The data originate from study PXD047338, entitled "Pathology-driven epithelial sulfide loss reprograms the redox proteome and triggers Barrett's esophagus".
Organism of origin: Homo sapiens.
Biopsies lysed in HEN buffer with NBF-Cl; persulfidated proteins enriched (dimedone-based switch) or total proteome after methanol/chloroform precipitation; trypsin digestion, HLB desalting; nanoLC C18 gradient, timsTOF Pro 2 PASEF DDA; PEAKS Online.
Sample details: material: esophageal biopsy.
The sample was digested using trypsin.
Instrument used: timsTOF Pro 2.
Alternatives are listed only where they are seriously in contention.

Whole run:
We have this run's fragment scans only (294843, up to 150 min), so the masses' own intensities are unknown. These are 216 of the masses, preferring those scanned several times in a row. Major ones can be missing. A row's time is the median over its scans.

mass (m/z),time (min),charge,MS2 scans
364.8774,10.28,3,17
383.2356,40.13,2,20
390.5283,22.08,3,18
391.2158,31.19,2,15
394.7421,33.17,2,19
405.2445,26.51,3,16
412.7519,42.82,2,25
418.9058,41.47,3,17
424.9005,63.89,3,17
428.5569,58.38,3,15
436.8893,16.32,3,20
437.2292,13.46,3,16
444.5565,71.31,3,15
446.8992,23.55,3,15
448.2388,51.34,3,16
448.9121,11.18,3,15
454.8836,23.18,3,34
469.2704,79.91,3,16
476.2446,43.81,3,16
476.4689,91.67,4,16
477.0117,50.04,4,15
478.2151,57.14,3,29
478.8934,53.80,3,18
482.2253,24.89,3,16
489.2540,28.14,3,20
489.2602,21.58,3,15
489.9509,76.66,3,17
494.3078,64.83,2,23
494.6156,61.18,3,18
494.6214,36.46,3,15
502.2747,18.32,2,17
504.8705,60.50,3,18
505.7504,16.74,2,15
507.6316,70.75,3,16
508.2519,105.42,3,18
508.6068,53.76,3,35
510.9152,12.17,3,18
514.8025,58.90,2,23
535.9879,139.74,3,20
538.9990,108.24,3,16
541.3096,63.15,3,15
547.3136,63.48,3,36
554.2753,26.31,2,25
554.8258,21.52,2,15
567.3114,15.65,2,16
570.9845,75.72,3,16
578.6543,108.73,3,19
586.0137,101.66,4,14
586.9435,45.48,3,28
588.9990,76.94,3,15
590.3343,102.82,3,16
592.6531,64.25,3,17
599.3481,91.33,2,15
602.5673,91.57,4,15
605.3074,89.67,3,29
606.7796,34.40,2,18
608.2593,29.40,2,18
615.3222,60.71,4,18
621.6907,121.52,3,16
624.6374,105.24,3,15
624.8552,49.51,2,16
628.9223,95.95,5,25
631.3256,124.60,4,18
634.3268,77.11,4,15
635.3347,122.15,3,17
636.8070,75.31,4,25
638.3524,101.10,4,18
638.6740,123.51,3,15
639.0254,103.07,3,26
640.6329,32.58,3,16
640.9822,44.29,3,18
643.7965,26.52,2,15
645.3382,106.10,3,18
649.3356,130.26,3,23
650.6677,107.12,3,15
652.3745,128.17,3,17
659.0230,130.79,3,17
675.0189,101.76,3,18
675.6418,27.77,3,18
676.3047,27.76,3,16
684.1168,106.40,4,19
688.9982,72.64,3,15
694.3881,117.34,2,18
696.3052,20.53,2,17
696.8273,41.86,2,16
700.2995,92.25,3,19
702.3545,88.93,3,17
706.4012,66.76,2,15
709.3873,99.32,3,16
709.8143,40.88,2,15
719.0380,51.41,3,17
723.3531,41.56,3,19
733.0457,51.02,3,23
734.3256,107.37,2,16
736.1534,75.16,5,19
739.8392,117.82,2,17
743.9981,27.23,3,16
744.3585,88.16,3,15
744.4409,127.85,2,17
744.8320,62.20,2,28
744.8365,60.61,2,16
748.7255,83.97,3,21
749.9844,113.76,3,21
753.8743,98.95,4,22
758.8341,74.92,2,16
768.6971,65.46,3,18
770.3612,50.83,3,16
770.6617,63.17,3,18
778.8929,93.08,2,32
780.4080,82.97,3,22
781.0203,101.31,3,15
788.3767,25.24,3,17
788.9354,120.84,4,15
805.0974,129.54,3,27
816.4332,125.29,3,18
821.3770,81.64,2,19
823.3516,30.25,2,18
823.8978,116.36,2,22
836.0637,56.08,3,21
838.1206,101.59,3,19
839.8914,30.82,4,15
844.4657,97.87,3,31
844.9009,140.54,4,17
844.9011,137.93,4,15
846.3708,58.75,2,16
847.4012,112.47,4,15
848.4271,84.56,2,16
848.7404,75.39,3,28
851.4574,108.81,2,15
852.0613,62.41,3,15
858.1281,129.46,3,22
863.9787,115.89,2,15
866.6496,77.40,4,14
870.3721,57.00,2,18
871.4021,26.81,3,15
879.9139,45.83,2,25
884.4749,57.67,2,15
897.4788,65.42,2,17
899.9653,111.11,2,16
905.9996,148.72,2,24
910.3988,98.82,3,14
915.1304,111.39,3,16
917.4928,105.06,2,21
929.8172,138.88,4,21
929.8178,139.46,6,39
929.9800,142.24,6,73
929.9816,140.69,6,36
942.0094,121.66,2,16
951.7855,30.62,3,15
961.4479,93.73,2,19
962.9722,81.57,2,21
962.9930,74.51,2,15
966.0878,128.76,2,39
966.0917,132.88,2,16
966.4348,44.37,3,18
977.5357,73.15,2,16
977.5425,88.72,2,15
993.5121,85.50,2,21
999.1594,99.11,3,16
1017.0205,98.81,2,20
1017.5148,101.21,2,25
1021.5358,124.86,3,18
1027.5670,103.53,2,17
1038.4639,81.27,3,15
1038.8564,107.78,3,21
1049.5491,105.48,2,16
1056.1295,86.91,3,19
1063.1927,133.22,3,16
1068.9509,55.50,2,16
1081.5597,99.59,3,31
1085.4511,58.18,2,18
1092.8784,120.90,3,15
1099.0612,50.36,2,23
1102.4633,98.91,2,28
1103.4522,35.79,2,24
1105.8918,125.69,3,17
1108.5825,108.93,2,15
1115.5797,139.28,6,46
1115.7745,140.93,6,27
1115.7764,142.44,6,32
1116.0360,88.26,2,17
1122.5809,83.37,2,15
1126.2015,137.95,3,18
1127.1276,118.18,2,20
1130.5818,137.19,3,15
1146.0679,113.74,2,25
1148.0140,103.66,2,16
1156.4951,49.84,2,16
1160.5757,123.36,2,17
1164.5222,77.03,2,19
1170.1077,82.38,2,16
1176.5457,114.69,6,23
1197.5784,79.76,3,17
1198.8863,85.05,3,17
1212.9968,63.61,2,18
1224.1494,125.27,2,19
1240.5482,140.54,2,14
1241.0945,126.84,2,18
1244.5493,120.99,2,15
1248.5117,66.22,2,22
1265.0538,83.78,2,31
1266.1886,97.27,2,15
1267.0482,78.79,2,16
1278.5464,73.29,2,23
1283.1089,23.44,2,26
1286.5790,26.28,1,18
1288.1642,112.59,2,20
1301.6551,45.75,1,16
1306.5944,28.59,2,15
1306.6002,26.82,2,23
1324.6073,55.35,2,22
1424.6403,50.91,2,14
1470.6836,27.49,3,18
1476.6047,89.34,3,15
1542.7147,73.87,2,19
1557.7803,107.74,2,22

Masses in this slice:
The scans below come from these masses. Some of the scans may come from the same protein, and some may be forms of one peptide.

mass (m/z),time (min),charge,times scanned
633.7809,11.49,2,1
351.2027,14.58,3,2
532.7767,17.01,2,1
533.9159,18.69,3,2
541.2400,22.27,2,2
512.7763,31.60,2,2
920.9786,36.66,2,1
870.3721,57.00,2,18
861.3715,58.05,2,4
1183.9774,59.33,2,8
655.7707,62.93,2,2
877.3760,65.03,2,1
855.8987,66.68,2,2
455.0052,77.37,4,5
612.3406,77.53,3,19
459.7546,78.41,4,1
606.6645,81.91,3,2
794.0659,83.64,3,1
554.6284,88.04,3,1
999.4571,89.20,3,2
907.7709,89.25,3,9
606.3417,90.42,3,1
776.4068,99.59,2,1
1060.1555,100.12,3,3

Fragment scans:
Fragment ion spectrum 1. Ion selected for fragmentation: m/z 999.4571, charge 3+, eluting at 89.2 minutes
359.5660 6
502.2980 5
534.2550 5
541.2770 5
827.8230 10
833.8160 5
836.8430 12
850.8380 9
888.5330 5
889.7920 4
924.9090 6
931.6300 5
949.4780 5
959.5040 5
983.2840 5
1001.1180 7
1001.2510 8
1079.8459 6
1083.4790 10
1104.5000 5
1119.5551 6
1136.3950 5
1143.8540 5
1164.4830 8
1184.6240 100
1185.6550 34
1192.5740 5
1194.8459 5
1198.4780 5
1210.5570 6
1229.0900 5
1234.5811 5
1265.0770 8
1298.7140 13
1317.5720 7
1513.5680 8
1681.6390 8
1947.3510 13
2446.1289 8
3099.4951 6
Fragment assignments:
y_4: 502.2980
y_8: 959.5040
b_11: 1164.4830
y_10: 1184.6240
b_14: 1513.5680
b_15-H2O: 1681.6390
y_21-NH3: 2446.1289
Likeliest peptide: VEM(ox)GTSSQNDVDM(ox)SWIPQETLNQINK [60%]; else none of these [40%]
Protein: Translocon-associated protein subunit alpha (SSR1, P43307), if the peptide is right

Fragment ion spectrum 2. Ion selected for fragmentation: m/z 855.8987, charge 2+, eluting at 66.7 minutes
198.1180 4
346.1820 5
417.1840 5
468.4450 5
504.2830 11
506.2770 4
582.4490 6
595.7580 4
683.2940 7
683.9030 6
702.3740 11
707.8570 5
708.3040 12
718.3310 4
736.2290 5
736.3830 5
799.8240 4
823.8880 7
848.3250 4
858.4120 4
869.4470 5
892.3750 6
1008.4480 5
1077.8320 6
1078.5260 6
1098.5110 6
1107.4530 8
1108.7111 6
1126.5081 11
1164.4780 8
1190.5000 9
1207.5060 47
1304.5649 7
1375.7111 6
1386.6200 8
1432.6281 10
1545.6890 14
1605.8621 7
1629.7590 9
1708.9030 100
Fragment assignments:
b_7++: 417.1840
y_4: 504.2830
b_11-NH3++: 595.7580
b_13-NH3++: 708.3040
b_6: 718.3310
precursor-CH4SO++: 823.8880
b_11-NH3: 1190.5000
b_11: 1207.5060
b_12: 1304.5649
b_13: 1432.6281
b_14: 1545.6890
Likeliest peptide: KIEEAM(ox)DGSETPQLF [60%]; else none of these [40%]
Protein: Splicing factor 3B subunit 2 (SF3B2, Q13435), if the peptide is right

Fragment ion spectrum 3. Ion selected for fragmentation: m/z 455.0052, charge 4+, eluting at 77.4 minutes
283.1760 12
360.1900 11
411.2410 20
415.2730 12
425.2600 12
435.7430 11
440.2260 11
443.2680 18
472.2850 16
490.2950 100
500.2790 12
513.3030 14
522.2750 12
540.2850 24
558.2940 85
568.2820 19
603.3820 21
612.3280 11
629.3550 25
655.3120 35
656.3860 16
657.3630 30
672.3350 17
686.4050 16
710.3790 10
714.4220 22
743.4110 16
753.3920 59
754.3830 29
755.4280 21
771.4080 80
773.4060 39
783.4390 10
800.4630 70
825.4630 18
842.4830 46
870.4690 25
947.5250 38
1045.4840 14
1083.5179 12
Fragment assignments:
y_3-NH3: 360.1900
a_4: 415.2730
b_4-H2O: 425.2600
b_8++: 435.7430
b_4: 443.2680
y_4-H2O: 472.2850
y_4: 490.2950
b_9-H2O++: 500.2790
b_5-H2O: 540.2850
b_5: 558.2940
y_5: 603.3820
b_6: 657.3630
y_6: 686.4050
a_7: 743.4110
b_7-H2O: 753.3920
b_7-NH3: 754.3830
b_7: 771.4080
y_7-NH3: 783.4390
y_7: 800.4630
a_8: 842.4830
b_8: 870.4690
y_8: 947.5250
Likeliest peptide: RKGTDVNVFNT(-h2o)ILTTR [90%]
Protein: Annexin A1 (ANXA1, P04083)

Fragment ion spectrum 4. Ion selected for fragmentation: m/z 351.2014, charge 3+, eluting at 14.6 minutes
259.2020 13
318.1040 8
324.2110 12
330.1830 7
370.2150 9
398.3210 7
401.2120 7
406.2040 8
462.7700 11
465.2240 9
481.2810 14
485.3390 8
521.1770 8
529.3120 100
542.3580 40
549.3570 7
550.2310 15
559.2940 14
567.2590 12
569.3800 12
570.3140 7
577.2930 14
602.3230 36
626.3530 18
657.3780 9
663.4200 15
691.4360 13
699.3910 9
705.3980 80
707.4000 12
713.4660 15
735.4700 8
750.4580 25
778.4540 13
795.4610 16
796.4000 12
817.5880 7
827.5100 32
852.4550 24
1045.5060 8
Fragment assignments:
b_3-NH3: 330.1830
y_4: 485.3390
y_5: 542.3580
b_5-NH3: 550.2310
b_5: 567.2590
y_6: 705.3980
y_7: 852.4550
Likeliest peptide: KAFM(diox)GPLKK [90%]
Protein: Large ribosomal subunit protein uL3 (RPL3, P39023)

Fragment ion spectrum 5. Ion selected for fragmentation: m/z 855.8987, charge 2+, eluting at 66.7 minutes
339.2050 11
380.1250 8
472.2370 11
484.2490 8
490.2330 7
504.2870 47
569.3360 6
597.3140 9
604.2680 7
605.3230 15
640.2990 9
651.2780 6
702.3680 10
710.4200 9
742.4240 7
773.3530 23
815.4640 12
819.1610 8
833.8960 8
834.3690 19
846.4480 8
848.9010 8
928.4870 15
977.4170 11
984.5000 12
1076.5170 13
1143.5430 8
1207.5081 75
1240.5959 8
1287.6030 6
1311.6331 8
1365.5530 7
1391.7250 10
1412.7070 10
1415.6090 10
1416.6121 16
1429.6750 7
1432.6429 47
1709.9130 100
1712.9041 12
Fragment assignments:
y_4: 504.2870
b_11++: 604.2680
y_5: 605.3230
b_14++: 773.3530
b_9: 977.4170
b_11: 1207.5081
b_13-NH3: 1415.6090
b_13-NH3 iso1: 1416.6121
b_13: 1432.6429
Likeliest peptide: KIEEAM(ox)DGSETPQLF [75%]; else none of these [25%]
Protein: Splicing factor 3B subunit 2 (SF3B2, Q13435), if the peptide is right

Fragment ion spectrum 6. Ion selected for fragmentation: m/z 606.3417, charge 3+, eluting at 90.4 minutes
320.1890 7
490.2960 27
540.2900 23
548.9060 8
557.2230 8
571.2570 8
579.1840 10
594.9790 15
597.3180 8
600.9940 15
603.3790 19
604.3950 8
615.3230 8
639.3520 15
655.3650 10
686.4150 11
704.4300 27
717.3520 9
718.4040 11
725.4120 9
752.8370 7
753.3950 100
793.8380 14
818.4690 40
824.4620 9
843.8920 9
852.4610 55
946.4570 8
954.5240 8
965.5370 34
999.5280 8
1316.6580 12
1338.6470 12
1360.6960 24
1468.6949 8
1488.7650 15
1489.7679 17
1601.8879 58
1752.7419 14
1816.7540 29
Fragment assignments:
y_4: 490.2960
b_5: 540.2900
y_5: 603.3790
b_6: 639.3520
y_6-H2O: 686.4150
y_6: 704.4300
b_7: 753.3950
y_7: 818.4690
b_8: 852.4610
y_8: 965.5370
b_9: 999.5280
Likeliest peptide: RKGT(-h2o)DVNVFNTILTTR [45%]; else RKGTD(-h2o)VNVFNTILTTR [40%]; else none of these [15%]
Too few site-determining ions to place the modification firmly.
Protein: Annexin A1 (ANXA1, P04083), if the peptide is right

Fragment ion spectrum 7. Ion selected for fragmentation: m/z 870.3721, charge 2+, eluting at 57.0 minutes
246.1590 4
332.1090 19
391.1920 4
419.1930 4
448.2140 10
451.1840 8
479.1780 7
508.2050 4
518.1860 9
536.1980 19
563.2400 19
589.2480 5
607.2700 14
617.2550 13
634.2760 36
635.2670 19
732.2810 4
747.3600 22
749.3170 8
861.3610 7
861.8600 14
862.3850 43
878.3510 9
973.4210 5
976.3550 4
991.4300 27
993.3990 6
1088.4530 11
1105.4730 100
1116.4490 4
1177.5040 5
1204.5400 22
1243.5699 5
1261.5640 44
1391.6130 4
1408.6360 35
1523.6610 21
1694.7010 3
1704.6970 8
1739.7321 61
Fragment assignments:
y_2: 246.1590
b_3: 332.1090
int DFGV: 419.1930
y_4: 448.2140
a_4: 451.1840
b_4: 479.1780
a_5: 508.2050
b_5-H2O: 518.1860
b_5: 536.1980
y_5: 563.2400
a_6: 607.2700
b_6-H2O: 617.2550
y_6: 634.2760
b_6: 635.2670
b_7-NH3: 732.2810
y_7: 747.3600
b_7: 749.3170
precursor-H2O++: 861.3610
precursor-NH3++: 861.8600
y_8: 862.3850
b_8: 878.3510
y_9-H2O: 973.4210
b_9-NH3: 976.3550
y_9: 991.4300
b_10-H2O: 1088.4530
y_10: 1105.4730
b_11: 1177.5040
y_11: 1204.5400
y_12-H2O: 1243.5699
y_12: 1261.5640
y_13-NH3: 1391.6130
y_13: 1408.6360
y_14: 1523.6610
precursor: 1739.7321
Likeliest peptide: SEDFGVNEDLADSDAR [99%]
Protein: Annexin A1 (ANXA1, P04083)

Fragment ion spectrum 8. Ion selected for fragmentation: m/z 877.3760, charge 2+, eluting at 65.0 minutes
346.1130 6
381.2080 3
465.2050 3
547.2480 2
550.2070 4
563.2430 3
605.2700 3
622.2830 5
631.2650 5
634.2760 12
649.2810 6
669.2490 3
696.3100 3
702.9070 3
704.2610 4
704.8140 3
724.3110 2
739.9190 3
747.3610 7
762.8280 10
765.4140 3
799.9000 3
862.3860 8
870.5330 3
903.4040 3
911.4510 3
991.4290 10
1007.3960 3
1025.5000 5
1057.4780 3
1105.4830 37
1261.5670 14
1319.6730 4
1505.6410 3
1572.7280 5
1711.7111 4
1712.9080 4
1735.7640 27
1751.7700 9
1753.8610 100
Relative to scan 7, the neutral mass is about 14.01 Da heavier. Recurring here: scan 7's y_5, y_6, y_7, y_8, y_9, y_10 and y_12. Shifted by that mass: that scan's b_5 to 550.2070, b_6 to 649.2810.
Fragment assignments:
b_5: 550.2070
y_5: 563.2430
y_12-H2O++: 622.2830
b_6-H2O: 631.2650
y_6: 634.2760
b_6: 649.2810
y_13-NH3++: 696.3100
y_13++: 704.8140
y_7: 747.3610
y_8: 862.3860
y_9: 991.4290
b_9: 1007.3960
y_10: 1105.4830
y_12: 1261.5670
y_14-H2O: 1505.6410
Likeliest peptide: SE(me)DFGVNEDLADSDAR [65%]; else SED(me)FGVNEDLADSDAR [25%]
Too few site-determining ions to place the modification firmly.
Protein: Annexin A1 (ANXA1, P04083)

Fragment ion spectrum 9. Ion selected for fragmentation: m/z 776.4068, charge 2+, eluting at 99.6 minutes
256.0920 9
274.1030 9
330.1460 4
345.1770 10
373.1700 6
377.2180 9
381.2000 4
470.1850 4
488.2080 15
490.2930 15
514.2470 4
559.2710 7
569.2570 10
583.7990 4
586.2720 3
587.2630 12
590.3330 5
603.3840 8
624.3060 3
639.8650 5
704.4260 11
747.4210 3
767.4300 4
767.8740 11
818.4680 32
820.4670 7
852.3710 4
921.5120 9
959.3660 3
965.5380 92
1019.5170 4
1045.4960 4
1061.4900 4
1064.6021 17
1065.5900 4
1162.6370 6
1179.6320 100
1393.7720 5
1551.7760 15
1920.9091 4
Fragment assignments:
b_3-H2O: 256.0920
b_3: 274.1030
a_4: 345.1770
b_4: 373.1700
y_3: 377.2180
b_5-H2O: 470.1850
b_5: 488.2080
y_4: 490.2930
a_6: 559.2710
b_6-H2O: 569.2570
b_6: 587.2630
y_10++: 590.3330
y_5: 603.3840
y_11++: 639.8650
y_6: 704.4260
y_7: 818.4680
y_8: 965.5380
b_10-NH3: 1045.4960
y_9: 1064.6021
y_10: 1179.6320
Likeliest peptide: GTDVN(deam)VFNTILTTR [98%]
Protein: Annexin A1 (ANXA1, P04083)

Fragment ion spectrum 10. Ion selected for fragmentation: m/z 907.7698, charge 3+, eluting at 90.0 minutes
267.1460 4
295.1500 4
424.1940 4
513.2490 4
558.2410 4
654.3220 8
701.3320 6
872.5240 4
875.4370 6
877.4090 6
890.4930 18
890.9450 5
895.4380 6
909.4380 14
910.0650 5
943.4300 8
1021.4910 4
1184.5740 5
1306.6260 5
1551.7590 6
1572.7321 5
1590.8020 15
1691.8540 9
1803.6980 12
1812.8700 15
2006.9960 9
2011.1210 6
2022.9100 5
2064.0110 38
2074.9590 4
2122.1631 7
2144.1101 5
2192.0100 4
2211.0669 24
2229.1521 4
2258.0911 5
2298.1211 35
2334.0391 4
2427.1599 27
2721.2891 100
Fragment assignments: -
Likeliest peptide: no reliable match

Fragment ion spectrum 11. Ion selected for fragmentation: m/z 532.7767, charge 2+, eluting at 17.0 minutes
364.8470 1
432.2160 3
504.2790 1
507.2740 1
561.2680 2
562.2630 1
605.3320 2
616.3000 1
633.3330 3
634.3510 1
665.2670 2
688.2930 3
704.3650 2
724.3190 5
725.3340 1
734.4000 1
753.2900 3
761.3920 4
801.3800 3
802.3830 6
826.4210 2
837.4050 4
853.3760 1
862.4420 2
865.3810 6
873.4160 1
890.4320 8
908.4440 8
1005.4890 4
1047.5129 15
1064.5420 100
Fragment assignments:
y_4: 432.2160
y_5: 561.2680
b_5-NH3: 616.3000
b_5: 633.3330
b_6: 704.3650
y_6: 724.3190
b_7: 761.3920
y_7: 837.4050
a_8: 862.4420
b_8-NH3: 873.4160
b_8: 890.4320
y_8: 908.4440
precursor: 1064.5420
Likeliest peptide: RALYEAGER [99%]
Protein: Annexin A1 (ANXA1, P04083)

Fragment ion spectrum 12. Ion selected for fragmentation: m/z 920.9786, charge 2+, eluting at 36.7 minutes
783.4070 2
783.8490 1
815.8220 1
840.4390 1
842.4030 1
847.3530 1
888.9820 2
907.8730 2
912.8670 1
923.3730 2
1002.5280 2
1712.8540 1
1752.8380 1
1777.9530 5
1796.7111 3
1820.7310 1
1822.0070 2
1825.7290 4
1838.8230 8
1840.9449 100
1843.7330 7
Fragment assignments:
b_15++: 783.4070
precursor-CH4SO++: 888.9820
y_10: 1002.5280
y_16: 1712.8540
Likeliest peptide: KAHLM(ox)EIQVNGGTVAEK [60%]; else none of these [40%]
Protein: Large ribosomal subunit protein uL3 (RPL3, P39023), if the peptide is right

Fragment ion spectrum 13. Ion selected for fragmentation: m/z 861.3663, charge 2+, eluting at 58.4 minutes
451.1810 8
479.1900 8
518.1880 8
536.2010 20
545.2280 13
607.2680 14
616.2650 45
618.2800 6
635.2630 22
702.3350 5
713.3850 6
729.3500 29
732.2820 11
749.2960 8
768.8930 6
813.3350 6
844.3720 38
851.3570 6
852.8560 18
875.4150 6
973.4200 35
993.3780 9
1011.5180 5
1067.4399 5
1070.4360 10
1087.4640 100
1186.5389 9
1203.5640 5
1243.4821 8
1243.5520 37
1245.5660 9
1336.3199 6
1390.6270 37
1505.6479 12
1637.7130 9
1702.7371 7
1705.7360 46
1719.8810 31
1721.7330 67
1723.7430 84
Fragment assignments:
b_5-H2O: 518.1880
b_5: 536.2010
y_5: 545.2280
a_6: 607.2680
y_6: 616.2650
b_6: 635.2630
y_7: 729.3500
b_7-NH3: 732.2820
b_7: 749.2960
y_8: 844.3720
precursor-NH3++: 852.8560
y_9: 973.4200
b_9: 993.3780
y_10-NH3: 1070.4360
y_10: 1087.4640
y_11: 1186.5389
y_12: 1243.5520
y_13: 1390.6270
y_14: 1505.6479
Likeliest peptide: SEDFGVNEDLADSD(-h2o)AR [30%]; else SEDFGVNEDLAD(-h2o)SDAR [30%]; else SEDFGVNEDLADS(-h2o)DAR [25%]
Too few site-determining ions to place the modification firmly.
Protein: Annexin A1 (ANXA1, P04083)

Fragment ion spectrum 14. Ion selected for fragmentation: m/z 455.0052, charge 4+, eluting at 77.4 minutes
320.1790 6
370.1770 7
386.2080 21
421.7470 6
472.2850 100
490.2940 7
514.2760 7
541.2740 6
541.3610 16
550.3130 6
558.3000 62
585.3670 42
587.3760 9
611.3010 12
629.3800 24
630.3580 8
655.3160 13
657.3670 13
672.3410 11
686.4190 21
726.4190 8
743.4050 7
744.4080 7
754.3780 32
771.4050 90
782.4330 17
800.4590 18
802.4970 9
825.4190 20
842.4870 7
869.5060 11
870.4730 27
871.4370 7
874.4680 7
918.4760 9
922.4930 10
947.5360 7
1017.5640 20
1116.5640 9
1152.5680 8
Fragment assignments:
b_6-H2O++: 320.1790
b_7++: 386.2080
y_4: 472.2850
b_5-NH3: 541.2740
b_5: 558.3000
y_5: 585.3670
y_11++: 630.3580
b_6: 657.3670
y_6: 686.4190
b_7-NH3: 754.3780
b_7: 771.4050
y_7: 800.4590
a_8: 842.4870
b_8: 870.4730
y_8: 947.5360
b_9: 1017.5640
Likeliest peptide: RKGTDVNVFNTILT(-h2o)TR [45%]; else RKGTDVNVFNTILTT(-h2o)R [45%]; else none of these [10%]
Too few site-determining ions to place the modification firmly.
Protein: Annexin A1 (ANXA1, P04083)

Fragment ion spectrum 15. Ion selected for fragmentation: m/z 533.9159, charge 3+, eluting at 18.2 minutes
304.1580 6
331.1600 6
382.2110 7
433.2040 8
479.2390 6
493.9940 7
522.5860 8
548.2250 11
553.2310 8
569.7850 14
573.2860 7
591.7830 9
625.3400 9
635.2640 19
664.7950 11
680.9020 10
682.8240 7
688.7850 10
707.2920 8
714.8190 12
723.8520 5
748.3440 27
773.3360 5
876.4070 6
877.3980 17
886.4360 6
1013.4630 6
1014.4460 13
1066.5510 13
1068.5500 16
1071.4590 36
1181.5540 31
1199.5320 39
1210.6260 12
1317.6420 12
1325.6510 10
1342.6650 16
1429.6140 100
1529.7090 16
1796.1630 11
Fragment assignments:
y_2: 304.1580
y_3: 433.2040
y_4: 548.2250
y_5: 635.2640
y_11++: 664.7950
y_6: 748.3440
y_7: 877.3980
y_8: 1014.4460
y_9: 1071.4590
y_10: 1199.5320
y_12: 1429.6140
Likeliest peptide: AVTEQGHELSN(deam)EER [99%]
Protein: 14-3-3 protein beta/alpha (YWHAB, P31946)

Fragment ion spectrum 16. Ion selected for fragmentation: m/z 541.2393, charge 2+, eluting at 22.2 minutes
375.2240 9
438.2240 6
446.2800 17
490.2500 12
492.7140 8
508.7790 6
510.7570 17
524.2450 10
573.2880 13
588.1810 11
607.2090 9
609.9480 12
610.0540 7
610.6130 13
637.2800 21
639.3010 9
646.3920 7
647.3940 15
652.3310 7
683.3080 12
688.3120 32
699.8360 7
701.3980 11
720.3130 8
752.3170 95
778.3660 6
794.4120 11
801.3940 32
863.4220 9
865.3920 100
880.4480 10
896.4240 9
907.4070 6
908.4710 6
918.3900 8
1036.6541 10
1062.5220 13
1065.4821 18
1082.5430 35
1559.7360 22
Fragment assignments:
y_3: 375.2240
y_4: 490.2500
y_5-CH4SO: 573.2880
y_5: 637.2800
y_6-CH4SO: 688.3120
y_6: 752.3170
y_7-CH4SO: 801.3940
y_7: 865.3920
Likeliest peptide: SEIDM(ox)N(deam)DIK [99%]
Protein: Annexin A1 (ANXA1, P04083)

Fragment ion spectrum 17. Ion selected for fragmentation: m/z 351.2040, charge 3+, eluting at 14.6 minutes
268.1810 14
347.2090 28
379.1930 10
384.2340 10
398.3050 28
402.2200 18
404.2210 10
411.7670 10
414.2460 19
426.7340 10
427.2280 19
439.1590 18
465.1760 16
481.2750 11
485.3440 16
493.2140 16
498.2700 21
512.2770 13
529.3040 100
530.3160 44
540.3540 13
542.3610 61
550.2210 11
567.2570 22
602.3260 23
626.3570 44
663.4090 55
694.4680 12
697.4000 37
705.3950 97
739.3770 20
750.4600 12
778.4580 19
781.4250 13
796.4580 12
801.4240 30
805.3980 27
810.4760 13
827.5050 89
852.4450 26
The same precursor as scan 4 and at about the same time. Shared peaks include scan 4's b_5, y_4, y_5 and y_6.
Fragment assignments:
b_3: 347.2090
y_7++: 426.7340
int FM(diox)GP: 465.1760
y_4: 485.3440
b_4-NH3: 493.2140
y_5: 542.3610
b_5: 567.2570
y_6: 705.3950
Likeliest peptide: KAFM(diox)GPLKK [90%]
Protein: Large ribosomal subunit protein uL3 (RPL3, P39023)

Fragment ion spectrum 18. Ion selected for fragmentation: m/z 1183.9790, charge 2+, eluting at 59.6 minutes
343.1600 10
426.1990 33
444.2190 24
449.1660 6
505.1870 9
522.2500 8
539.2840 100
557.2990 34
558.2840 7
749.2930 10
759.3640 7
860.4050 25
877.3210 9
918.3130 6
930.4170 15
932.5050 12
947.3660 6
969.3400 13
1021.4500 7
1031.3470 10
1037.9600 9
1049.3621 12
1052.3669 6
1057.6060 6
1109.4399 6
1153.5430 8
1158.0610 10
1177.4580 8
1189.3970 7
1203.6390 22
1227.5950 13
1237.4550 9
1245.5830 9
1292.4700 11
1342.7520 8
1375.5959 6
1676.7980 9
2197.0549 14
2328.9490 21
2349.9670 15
Fragment assignments:
b_3: 343.1600
b_4-H2O: 426.1990
y_5: 505.1870
b_5-H2O: 539.2840
b_5: 557.2990
b_6: 759.3640
b_7: 860.4050
y_9: 877.3210
b_8-NH3: 930.4170
y_11-H2O: 1031.3470
y_11: 1049.3621
b_12: 1375.5959
Likeliest peptide: DNLTLW(ox)TSENQGDEGDAGEGEN [40%]; else none of these [60%]
Protein: 14-3-3 protein beta/alpha (YWHAB, P31946), if the peptide is right

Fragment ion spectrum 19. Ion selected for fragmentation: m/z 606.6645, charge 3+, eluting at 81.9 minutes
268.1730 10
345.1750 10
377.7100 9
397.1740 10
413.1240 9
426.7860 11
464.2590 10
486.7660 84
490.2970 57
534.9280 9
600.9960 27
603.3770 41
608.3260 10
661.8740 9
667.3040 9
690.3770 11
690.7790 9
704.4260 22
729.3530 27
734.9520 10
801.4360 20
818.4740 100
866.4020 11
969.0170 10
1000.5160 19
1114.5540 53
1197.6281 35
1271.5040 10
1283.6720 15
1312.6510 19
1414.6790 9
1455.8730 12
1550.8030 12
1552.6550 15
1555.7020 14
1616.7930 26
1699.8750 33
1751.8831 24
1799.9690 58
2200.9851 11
Fragment assignments:
b_2-NH3: 268.1730
y_4: 490.2970
precursor-NH3+++: 600.9960
y_5: 603.3770
y_6: 704.4260
y_7-NH3: 801.4360
y_7: 818.4740
b_9: 1000.5160
b_10: 1114.5540
Likeliest peptide: RKGTDVN(-nh3)VFNTILTTR [35%]; else none of these [65%]
Protein: Annexin A1 (ANXA1, P04083), if the peptide is right

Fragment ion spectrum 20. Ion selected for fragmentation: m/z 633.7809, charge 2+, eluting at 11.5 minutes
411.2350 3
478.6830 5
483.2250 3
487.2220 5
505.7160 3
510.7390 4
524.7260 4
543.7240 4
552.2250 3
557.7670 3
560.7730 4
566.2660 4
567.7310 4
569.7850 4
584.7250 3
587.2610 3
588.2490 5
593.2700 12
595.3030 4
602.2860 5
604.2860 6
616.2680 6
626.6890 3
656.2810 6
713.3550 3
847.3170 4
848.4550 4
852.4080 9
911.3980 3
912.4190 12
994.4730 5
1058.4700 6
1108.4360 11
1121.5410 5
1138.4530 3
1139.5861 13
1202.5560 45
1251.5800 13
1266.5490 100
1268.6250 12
Fragment assignments: -
Likeliest peptide: unknown

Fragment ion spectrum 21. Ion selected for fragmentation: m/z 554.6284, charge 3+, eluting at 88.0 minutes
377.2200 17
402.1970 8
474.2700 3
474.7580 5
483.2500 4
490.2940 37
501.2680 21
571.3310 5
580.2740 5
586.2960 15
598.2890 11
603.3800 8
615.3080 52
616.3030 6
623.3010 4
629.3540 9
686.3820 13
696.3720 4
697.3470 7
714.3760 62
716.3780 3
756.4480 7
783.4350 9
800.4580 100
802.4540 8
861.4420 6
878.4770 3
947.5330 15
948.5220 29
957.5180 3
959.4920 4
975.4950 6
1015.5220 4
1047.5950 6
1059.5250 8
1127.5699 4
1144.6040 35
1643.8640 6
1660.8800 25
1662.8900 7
Against scan 9, this peptide measures about 110.06 Da heavier. The peaks in common include that scan's y_3, y_4 and y_5.
Fragment assignments:
y_3: 377.2200
b_4: 402.1970
y_8++: 474.7580
b_5-H2O: 483.2500
y_4: 490.2940
b_5: 501.2680
b_6-NH3: 598.2890
y_5: 603.3800
b_6: 615.3080
a_7: 686.3820
b_7-H2O: 696.3720
b_7-NH3: 697.3470
b_7: 714.3760
y_7-H2O: 783.4350
b_8: 861.4420
y_8: 948.5220
y_9: 1047.5950
b_10: 1059.5250
y_10-NH3: 1144.6040
Likeliest peptide: KGTDVNVFN(-nh3)TILTTR [65%]; else none of these [35%]
Protein: Annexin A1 (ANXA1, P04083), if the peptide is right

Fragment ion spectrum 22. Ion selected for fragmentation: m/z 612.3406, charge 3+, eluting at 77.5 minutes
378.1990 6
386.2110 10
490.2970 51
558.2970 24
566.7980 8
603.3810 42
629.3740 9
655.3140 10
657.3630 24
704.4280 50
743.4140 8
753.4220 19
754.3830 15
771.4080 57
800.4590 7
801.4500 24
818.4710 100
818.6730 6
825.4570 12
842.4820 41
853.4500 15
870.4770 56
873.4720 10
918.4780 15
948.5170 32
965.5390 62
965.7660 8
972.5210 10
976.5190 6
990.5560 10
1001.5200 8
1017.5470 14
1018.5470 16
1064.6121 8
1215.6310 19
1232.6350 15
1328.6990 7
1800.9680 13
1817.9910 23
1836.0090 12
Compared with scan 3, this peptide measures about 18.01 Da heavier. The peaks in common include that scan's b_5, b_6, b_7, b_8, y_4 and y_5. Shifted by that mass: scan 3's y_6 to 704.4280, y_7 to 818.4710, y_8 to 965.5390.
Fragment assignments:
b_7++: 386.2110
y_4: 490.2970
b_5: 558.2970
y_5: 603.3810
a_6: 629.3740
b_6: 657.3630
y_6: 704.4280
a_7: 743.4140
b_7-NH3: 754.3830
b_7: 771.4080
y_7-H2O: 800.4590
y_7-NH3: 801.4500
y_7: 818.4710
a_8: 842.4820
b_8-NH3: 853.4500
b_8: 870.4770
y_8-NH3: 948.5170
y_8: 965.5390
b_9: 1017.5470
b_9 iso1: 1018.5470
y_9: 1064.6121
b_11: 1232.6350
b_12-NH3: 1328.6990
Likeliest peptide: RKGTDVNVFNTILTTR [99%]
Protein: Annexin A1 (ANXA1, P04083)

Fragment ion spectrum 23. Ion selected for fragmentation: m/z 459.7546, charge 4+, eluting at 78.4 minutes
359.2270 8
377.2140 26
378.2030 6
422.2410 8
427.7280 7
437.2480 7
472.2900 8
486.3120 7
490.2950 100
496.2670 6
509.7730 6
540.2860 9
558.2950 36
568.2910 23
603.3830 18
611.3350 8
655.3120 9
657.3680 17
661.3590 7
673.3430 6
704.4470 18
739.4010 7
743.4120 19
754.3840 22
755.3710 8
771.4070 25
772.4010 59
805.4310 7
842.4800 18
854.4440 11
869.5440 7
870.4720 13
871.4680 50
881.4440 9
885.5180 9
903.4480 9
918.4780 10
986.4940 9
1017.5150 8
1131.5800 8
Relative to scan 22, this peptide measures about 0.99 Da heavier. Recurring here: scan 22's b_5, b_6, y_4 and y_5. Moved by the same mass: scan 22's b_7 to 772.4010, b_8 to 871.4680.
Fragment assignments:
y_3: 377.2140
b_10+++: 378.2030
b_8-NH3++: 427.7280
y_4-H2O: 472.2900
y_4: 490.2950
b_9++: 509.7730
b_5-H2O: 540.2860
b_5: 558.2950
y_5: 603.3830
b_6: 657.3680
b_7-H2O: 754.3840
b_7-NH3: 755.3710
b_7: 772.4010
b_8-NH3: 854.4440
b_8: 871.4680
Likeliest peptide: RKGTDVN(deam)VFNTILTTR [85%]; else RKGTDVNVFN(deam)TILTTR [5%]
Too few site-determining ions to place the modification firmly.
Protein: Annexin A1 (ANXA1, P04083)

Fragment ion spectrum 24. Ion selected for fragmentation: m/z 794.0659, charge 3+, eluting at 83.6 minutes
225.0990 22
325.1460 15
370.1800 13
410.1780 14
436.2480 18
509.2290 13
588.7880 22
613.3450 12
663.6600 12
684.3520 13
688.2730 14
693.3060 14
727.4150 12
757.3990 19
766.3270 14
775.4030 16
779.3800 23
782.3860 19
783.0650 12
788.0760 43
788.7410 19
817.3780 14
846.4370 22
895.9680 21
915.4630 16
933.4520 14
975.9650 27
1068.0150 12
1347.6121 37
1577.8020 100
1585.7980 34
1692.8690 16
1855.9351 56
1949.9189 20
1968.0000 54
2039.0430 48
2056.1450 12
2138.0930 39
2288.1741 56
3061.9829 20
Fragment assignments:
b_2-H2O: 225.0990
b_3-NH3: 325.1460
precursor-H2O+++: 788.0760
y_15++: 846.4370
y_14: 1577.8020
y_17: 1968.0000
y_18: 2039.0430
y_19: 2138.0930
Likeliest peptide: QNVAIYNPSM(ox)GVSVLAPYRER [90%]
Protein: Nectin-1 (NECTIN1, Q15223)

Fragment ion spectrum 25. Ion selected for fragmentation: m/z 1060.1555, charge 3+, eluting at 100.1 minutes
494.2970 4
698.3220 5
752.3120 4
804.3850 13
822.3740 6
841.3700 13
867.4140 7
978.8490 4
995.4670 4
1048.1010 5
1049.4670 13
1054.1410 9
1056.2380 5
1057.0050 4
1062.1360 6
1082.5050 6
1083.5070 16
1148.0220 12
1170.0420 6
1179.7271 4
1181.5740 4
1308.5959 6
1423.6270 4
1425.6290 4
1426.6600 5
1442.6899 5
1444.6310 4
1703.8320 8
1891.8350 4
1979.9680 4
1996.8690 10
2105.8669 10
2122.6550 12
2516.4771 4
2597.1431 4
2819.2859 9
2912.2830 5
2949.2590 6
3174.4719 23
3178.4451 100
Fragment assignments:
y_4: 494.2970
b_7: 841.3700
y_8: 867.4140
y_9: 995.4670
b_9-H2O: 1049.4670
precursor-H2O+++: 1054.1410
y_10: 1082.5050
y_11: 1181.5740
b_11: 1308.5959
b_12: 1423.6270
y_13-NH3: 1425.6290
precursor: 3178.4451
Likeliest peptide: TLGYQYDPEQLDLAENM(ox)VSQNDGSFISK [90%]
Protein: Nectin-1 (NECTIN1, Q15223)

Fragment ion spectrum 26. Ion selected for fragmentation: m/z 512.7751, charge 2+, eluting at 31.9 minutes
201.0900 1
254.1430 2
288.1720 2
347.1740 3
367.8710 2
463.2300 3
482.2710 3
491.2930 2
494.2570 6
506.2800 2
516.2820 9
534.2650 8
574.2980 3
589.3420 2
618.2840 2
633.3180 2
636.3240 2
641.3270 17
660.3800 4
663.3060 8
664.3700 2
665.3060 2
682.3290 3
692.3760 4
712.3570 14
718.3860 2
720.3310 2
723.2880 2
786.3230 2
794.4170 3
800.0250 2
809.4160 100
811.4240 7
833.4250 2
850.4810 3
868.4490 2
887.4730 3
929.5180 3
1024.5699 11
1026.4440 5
Fragment assignments:
y_4: 494.2570
y_5: 641.3270
y_6: 712.3570
y_7: 809.4160
Likeliest peptide: SKPAFFAEK [95%]
Protein: Annexin A1 (ANXA1, P04083)

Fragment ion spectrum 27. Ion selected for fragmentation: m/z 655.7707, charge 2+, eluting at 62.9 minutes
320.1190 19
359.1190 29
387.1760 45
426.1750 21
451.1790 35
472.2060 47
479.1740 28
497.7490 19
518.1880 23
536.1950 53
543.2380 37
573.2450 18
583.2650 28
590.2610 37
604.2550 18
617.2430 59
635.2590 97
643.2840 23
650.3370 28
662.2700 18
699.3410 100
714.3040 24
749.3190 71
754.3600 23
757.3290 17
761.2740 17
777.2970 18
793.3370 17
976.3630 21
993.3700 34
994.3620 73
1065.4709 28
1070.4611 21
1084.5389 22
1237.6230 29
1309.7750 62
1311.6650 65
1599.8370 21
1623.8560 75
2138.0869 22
Against scan 7, the neutral mass is about 429.20 Da lighter. Recurring here: that scan's b_4, b_5 and b_6.
Fragment assignments:
int DFG: 320.1190
int NED: 359.1190
a_4: 451.1790
b_4: 479.1740
b_5-H2O: 518.1880
b_5: 536.1950
b_6-H2O: 617.2430
b_6: 635.2590
y_7-H2O: 757.3290
b_9-NH3: 976.3630
b_9: 993.3700
Likeliest peptide: SEDFGVNEDLAD [85%]; else none of these [15%]
Protein: Annexin A1 (ANXA1, P04083)

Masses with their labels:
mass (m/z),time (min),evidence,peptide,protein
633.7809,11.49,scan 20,unknown,-
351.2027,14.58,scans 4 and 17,KAFM(diox)GPLKK,RPL3
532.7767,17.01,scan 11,RALYEAGER,ANXA1
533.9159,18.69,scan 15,AVTEQGHELSN(deam)EER,YWHAB
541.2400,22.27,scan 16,SEIDM(ox)N(deam)DIK,ANXA1
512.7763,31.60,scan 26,SKPAFFAEK,ANXA1
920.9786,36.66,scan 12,KAHLM(ox)EIQVNGGTVAEK (uncertain),"RPL3, if the peptide is right"
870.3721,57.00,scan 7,SEDFGVNEDLADSDAR,ANXA1
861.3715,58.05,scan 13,SEDFGVNEDLADSD(-h2o)AR (site uncertain),ANXA1
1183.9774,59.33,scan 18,DNLTLW(ox)TSENQGDEGDAGEGEN (only a guess),"YWHAB, if the peptide is right"
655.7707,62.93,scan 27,SEDFGVNEDLAD,ANXA1
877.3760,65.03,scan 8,SE(me)DFGVNEDLADSDAR (site uncertain),ANXA1
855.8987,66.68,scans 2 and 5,KIEEAM(ox)DGSETPQLF (uncertain),"SF3B2, if the peptide is right"
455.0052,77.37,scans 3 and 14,RKGTDVNVFNT(-h2o)ILTTR,ANXA1
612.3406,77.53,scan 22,RKGTDVNVFNTILTTR,ANXA1
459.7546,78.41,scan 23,RKGTDVN(deam)VFNTILTTR (site uncertain),ANXA1
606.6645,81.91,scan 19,RKGTDVN(-nh3)VFNTILTTR (only a guess),"ANXA1, if the peptide is right"
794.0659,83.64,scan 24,QNVAIYNPSM(ox)GVSVLAPYRER,NECTIN1
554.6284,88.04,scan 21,KGTDVNVFN(-nh3)TILTTR (uncertain),"ANXA1, if the peptide is right"
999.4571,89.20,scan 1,VEM(ox)GTSSQNDVDM(ox)SWIPQETLNQINK (uncertain),"SSR1, if the peptide is right"
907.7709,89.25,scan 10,unknown,-
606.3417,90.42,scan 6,RKGT(-h2o)DVNVFNTILTTR (only a guess),"ANXA1, if the peptide is right"
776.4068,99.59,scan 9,GTDVN(deam)VFNTILTTR,ANXA1
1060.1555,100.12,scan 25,TLGYQYDPEQLDLAENM(ox)VSQNDGSFISK,NECTIN1

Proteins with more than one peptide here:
- Scans 3, 7, 8, 9, 11, 13, 14, 16, 22, 23, 26 and 27: 7 peptides of Annexin A1 (ANXA1, P04083). These scans cover residues 189-228, 273-281 and 304-312 of its 346 residues. Scans 6, 19 and 21 may belong here too.
- Scans 24 and 25: 2 peptides of Nectin-1 (NECTIN1, Q15223). These scans cover residues 76-96 and 485-512 of its 517 residues.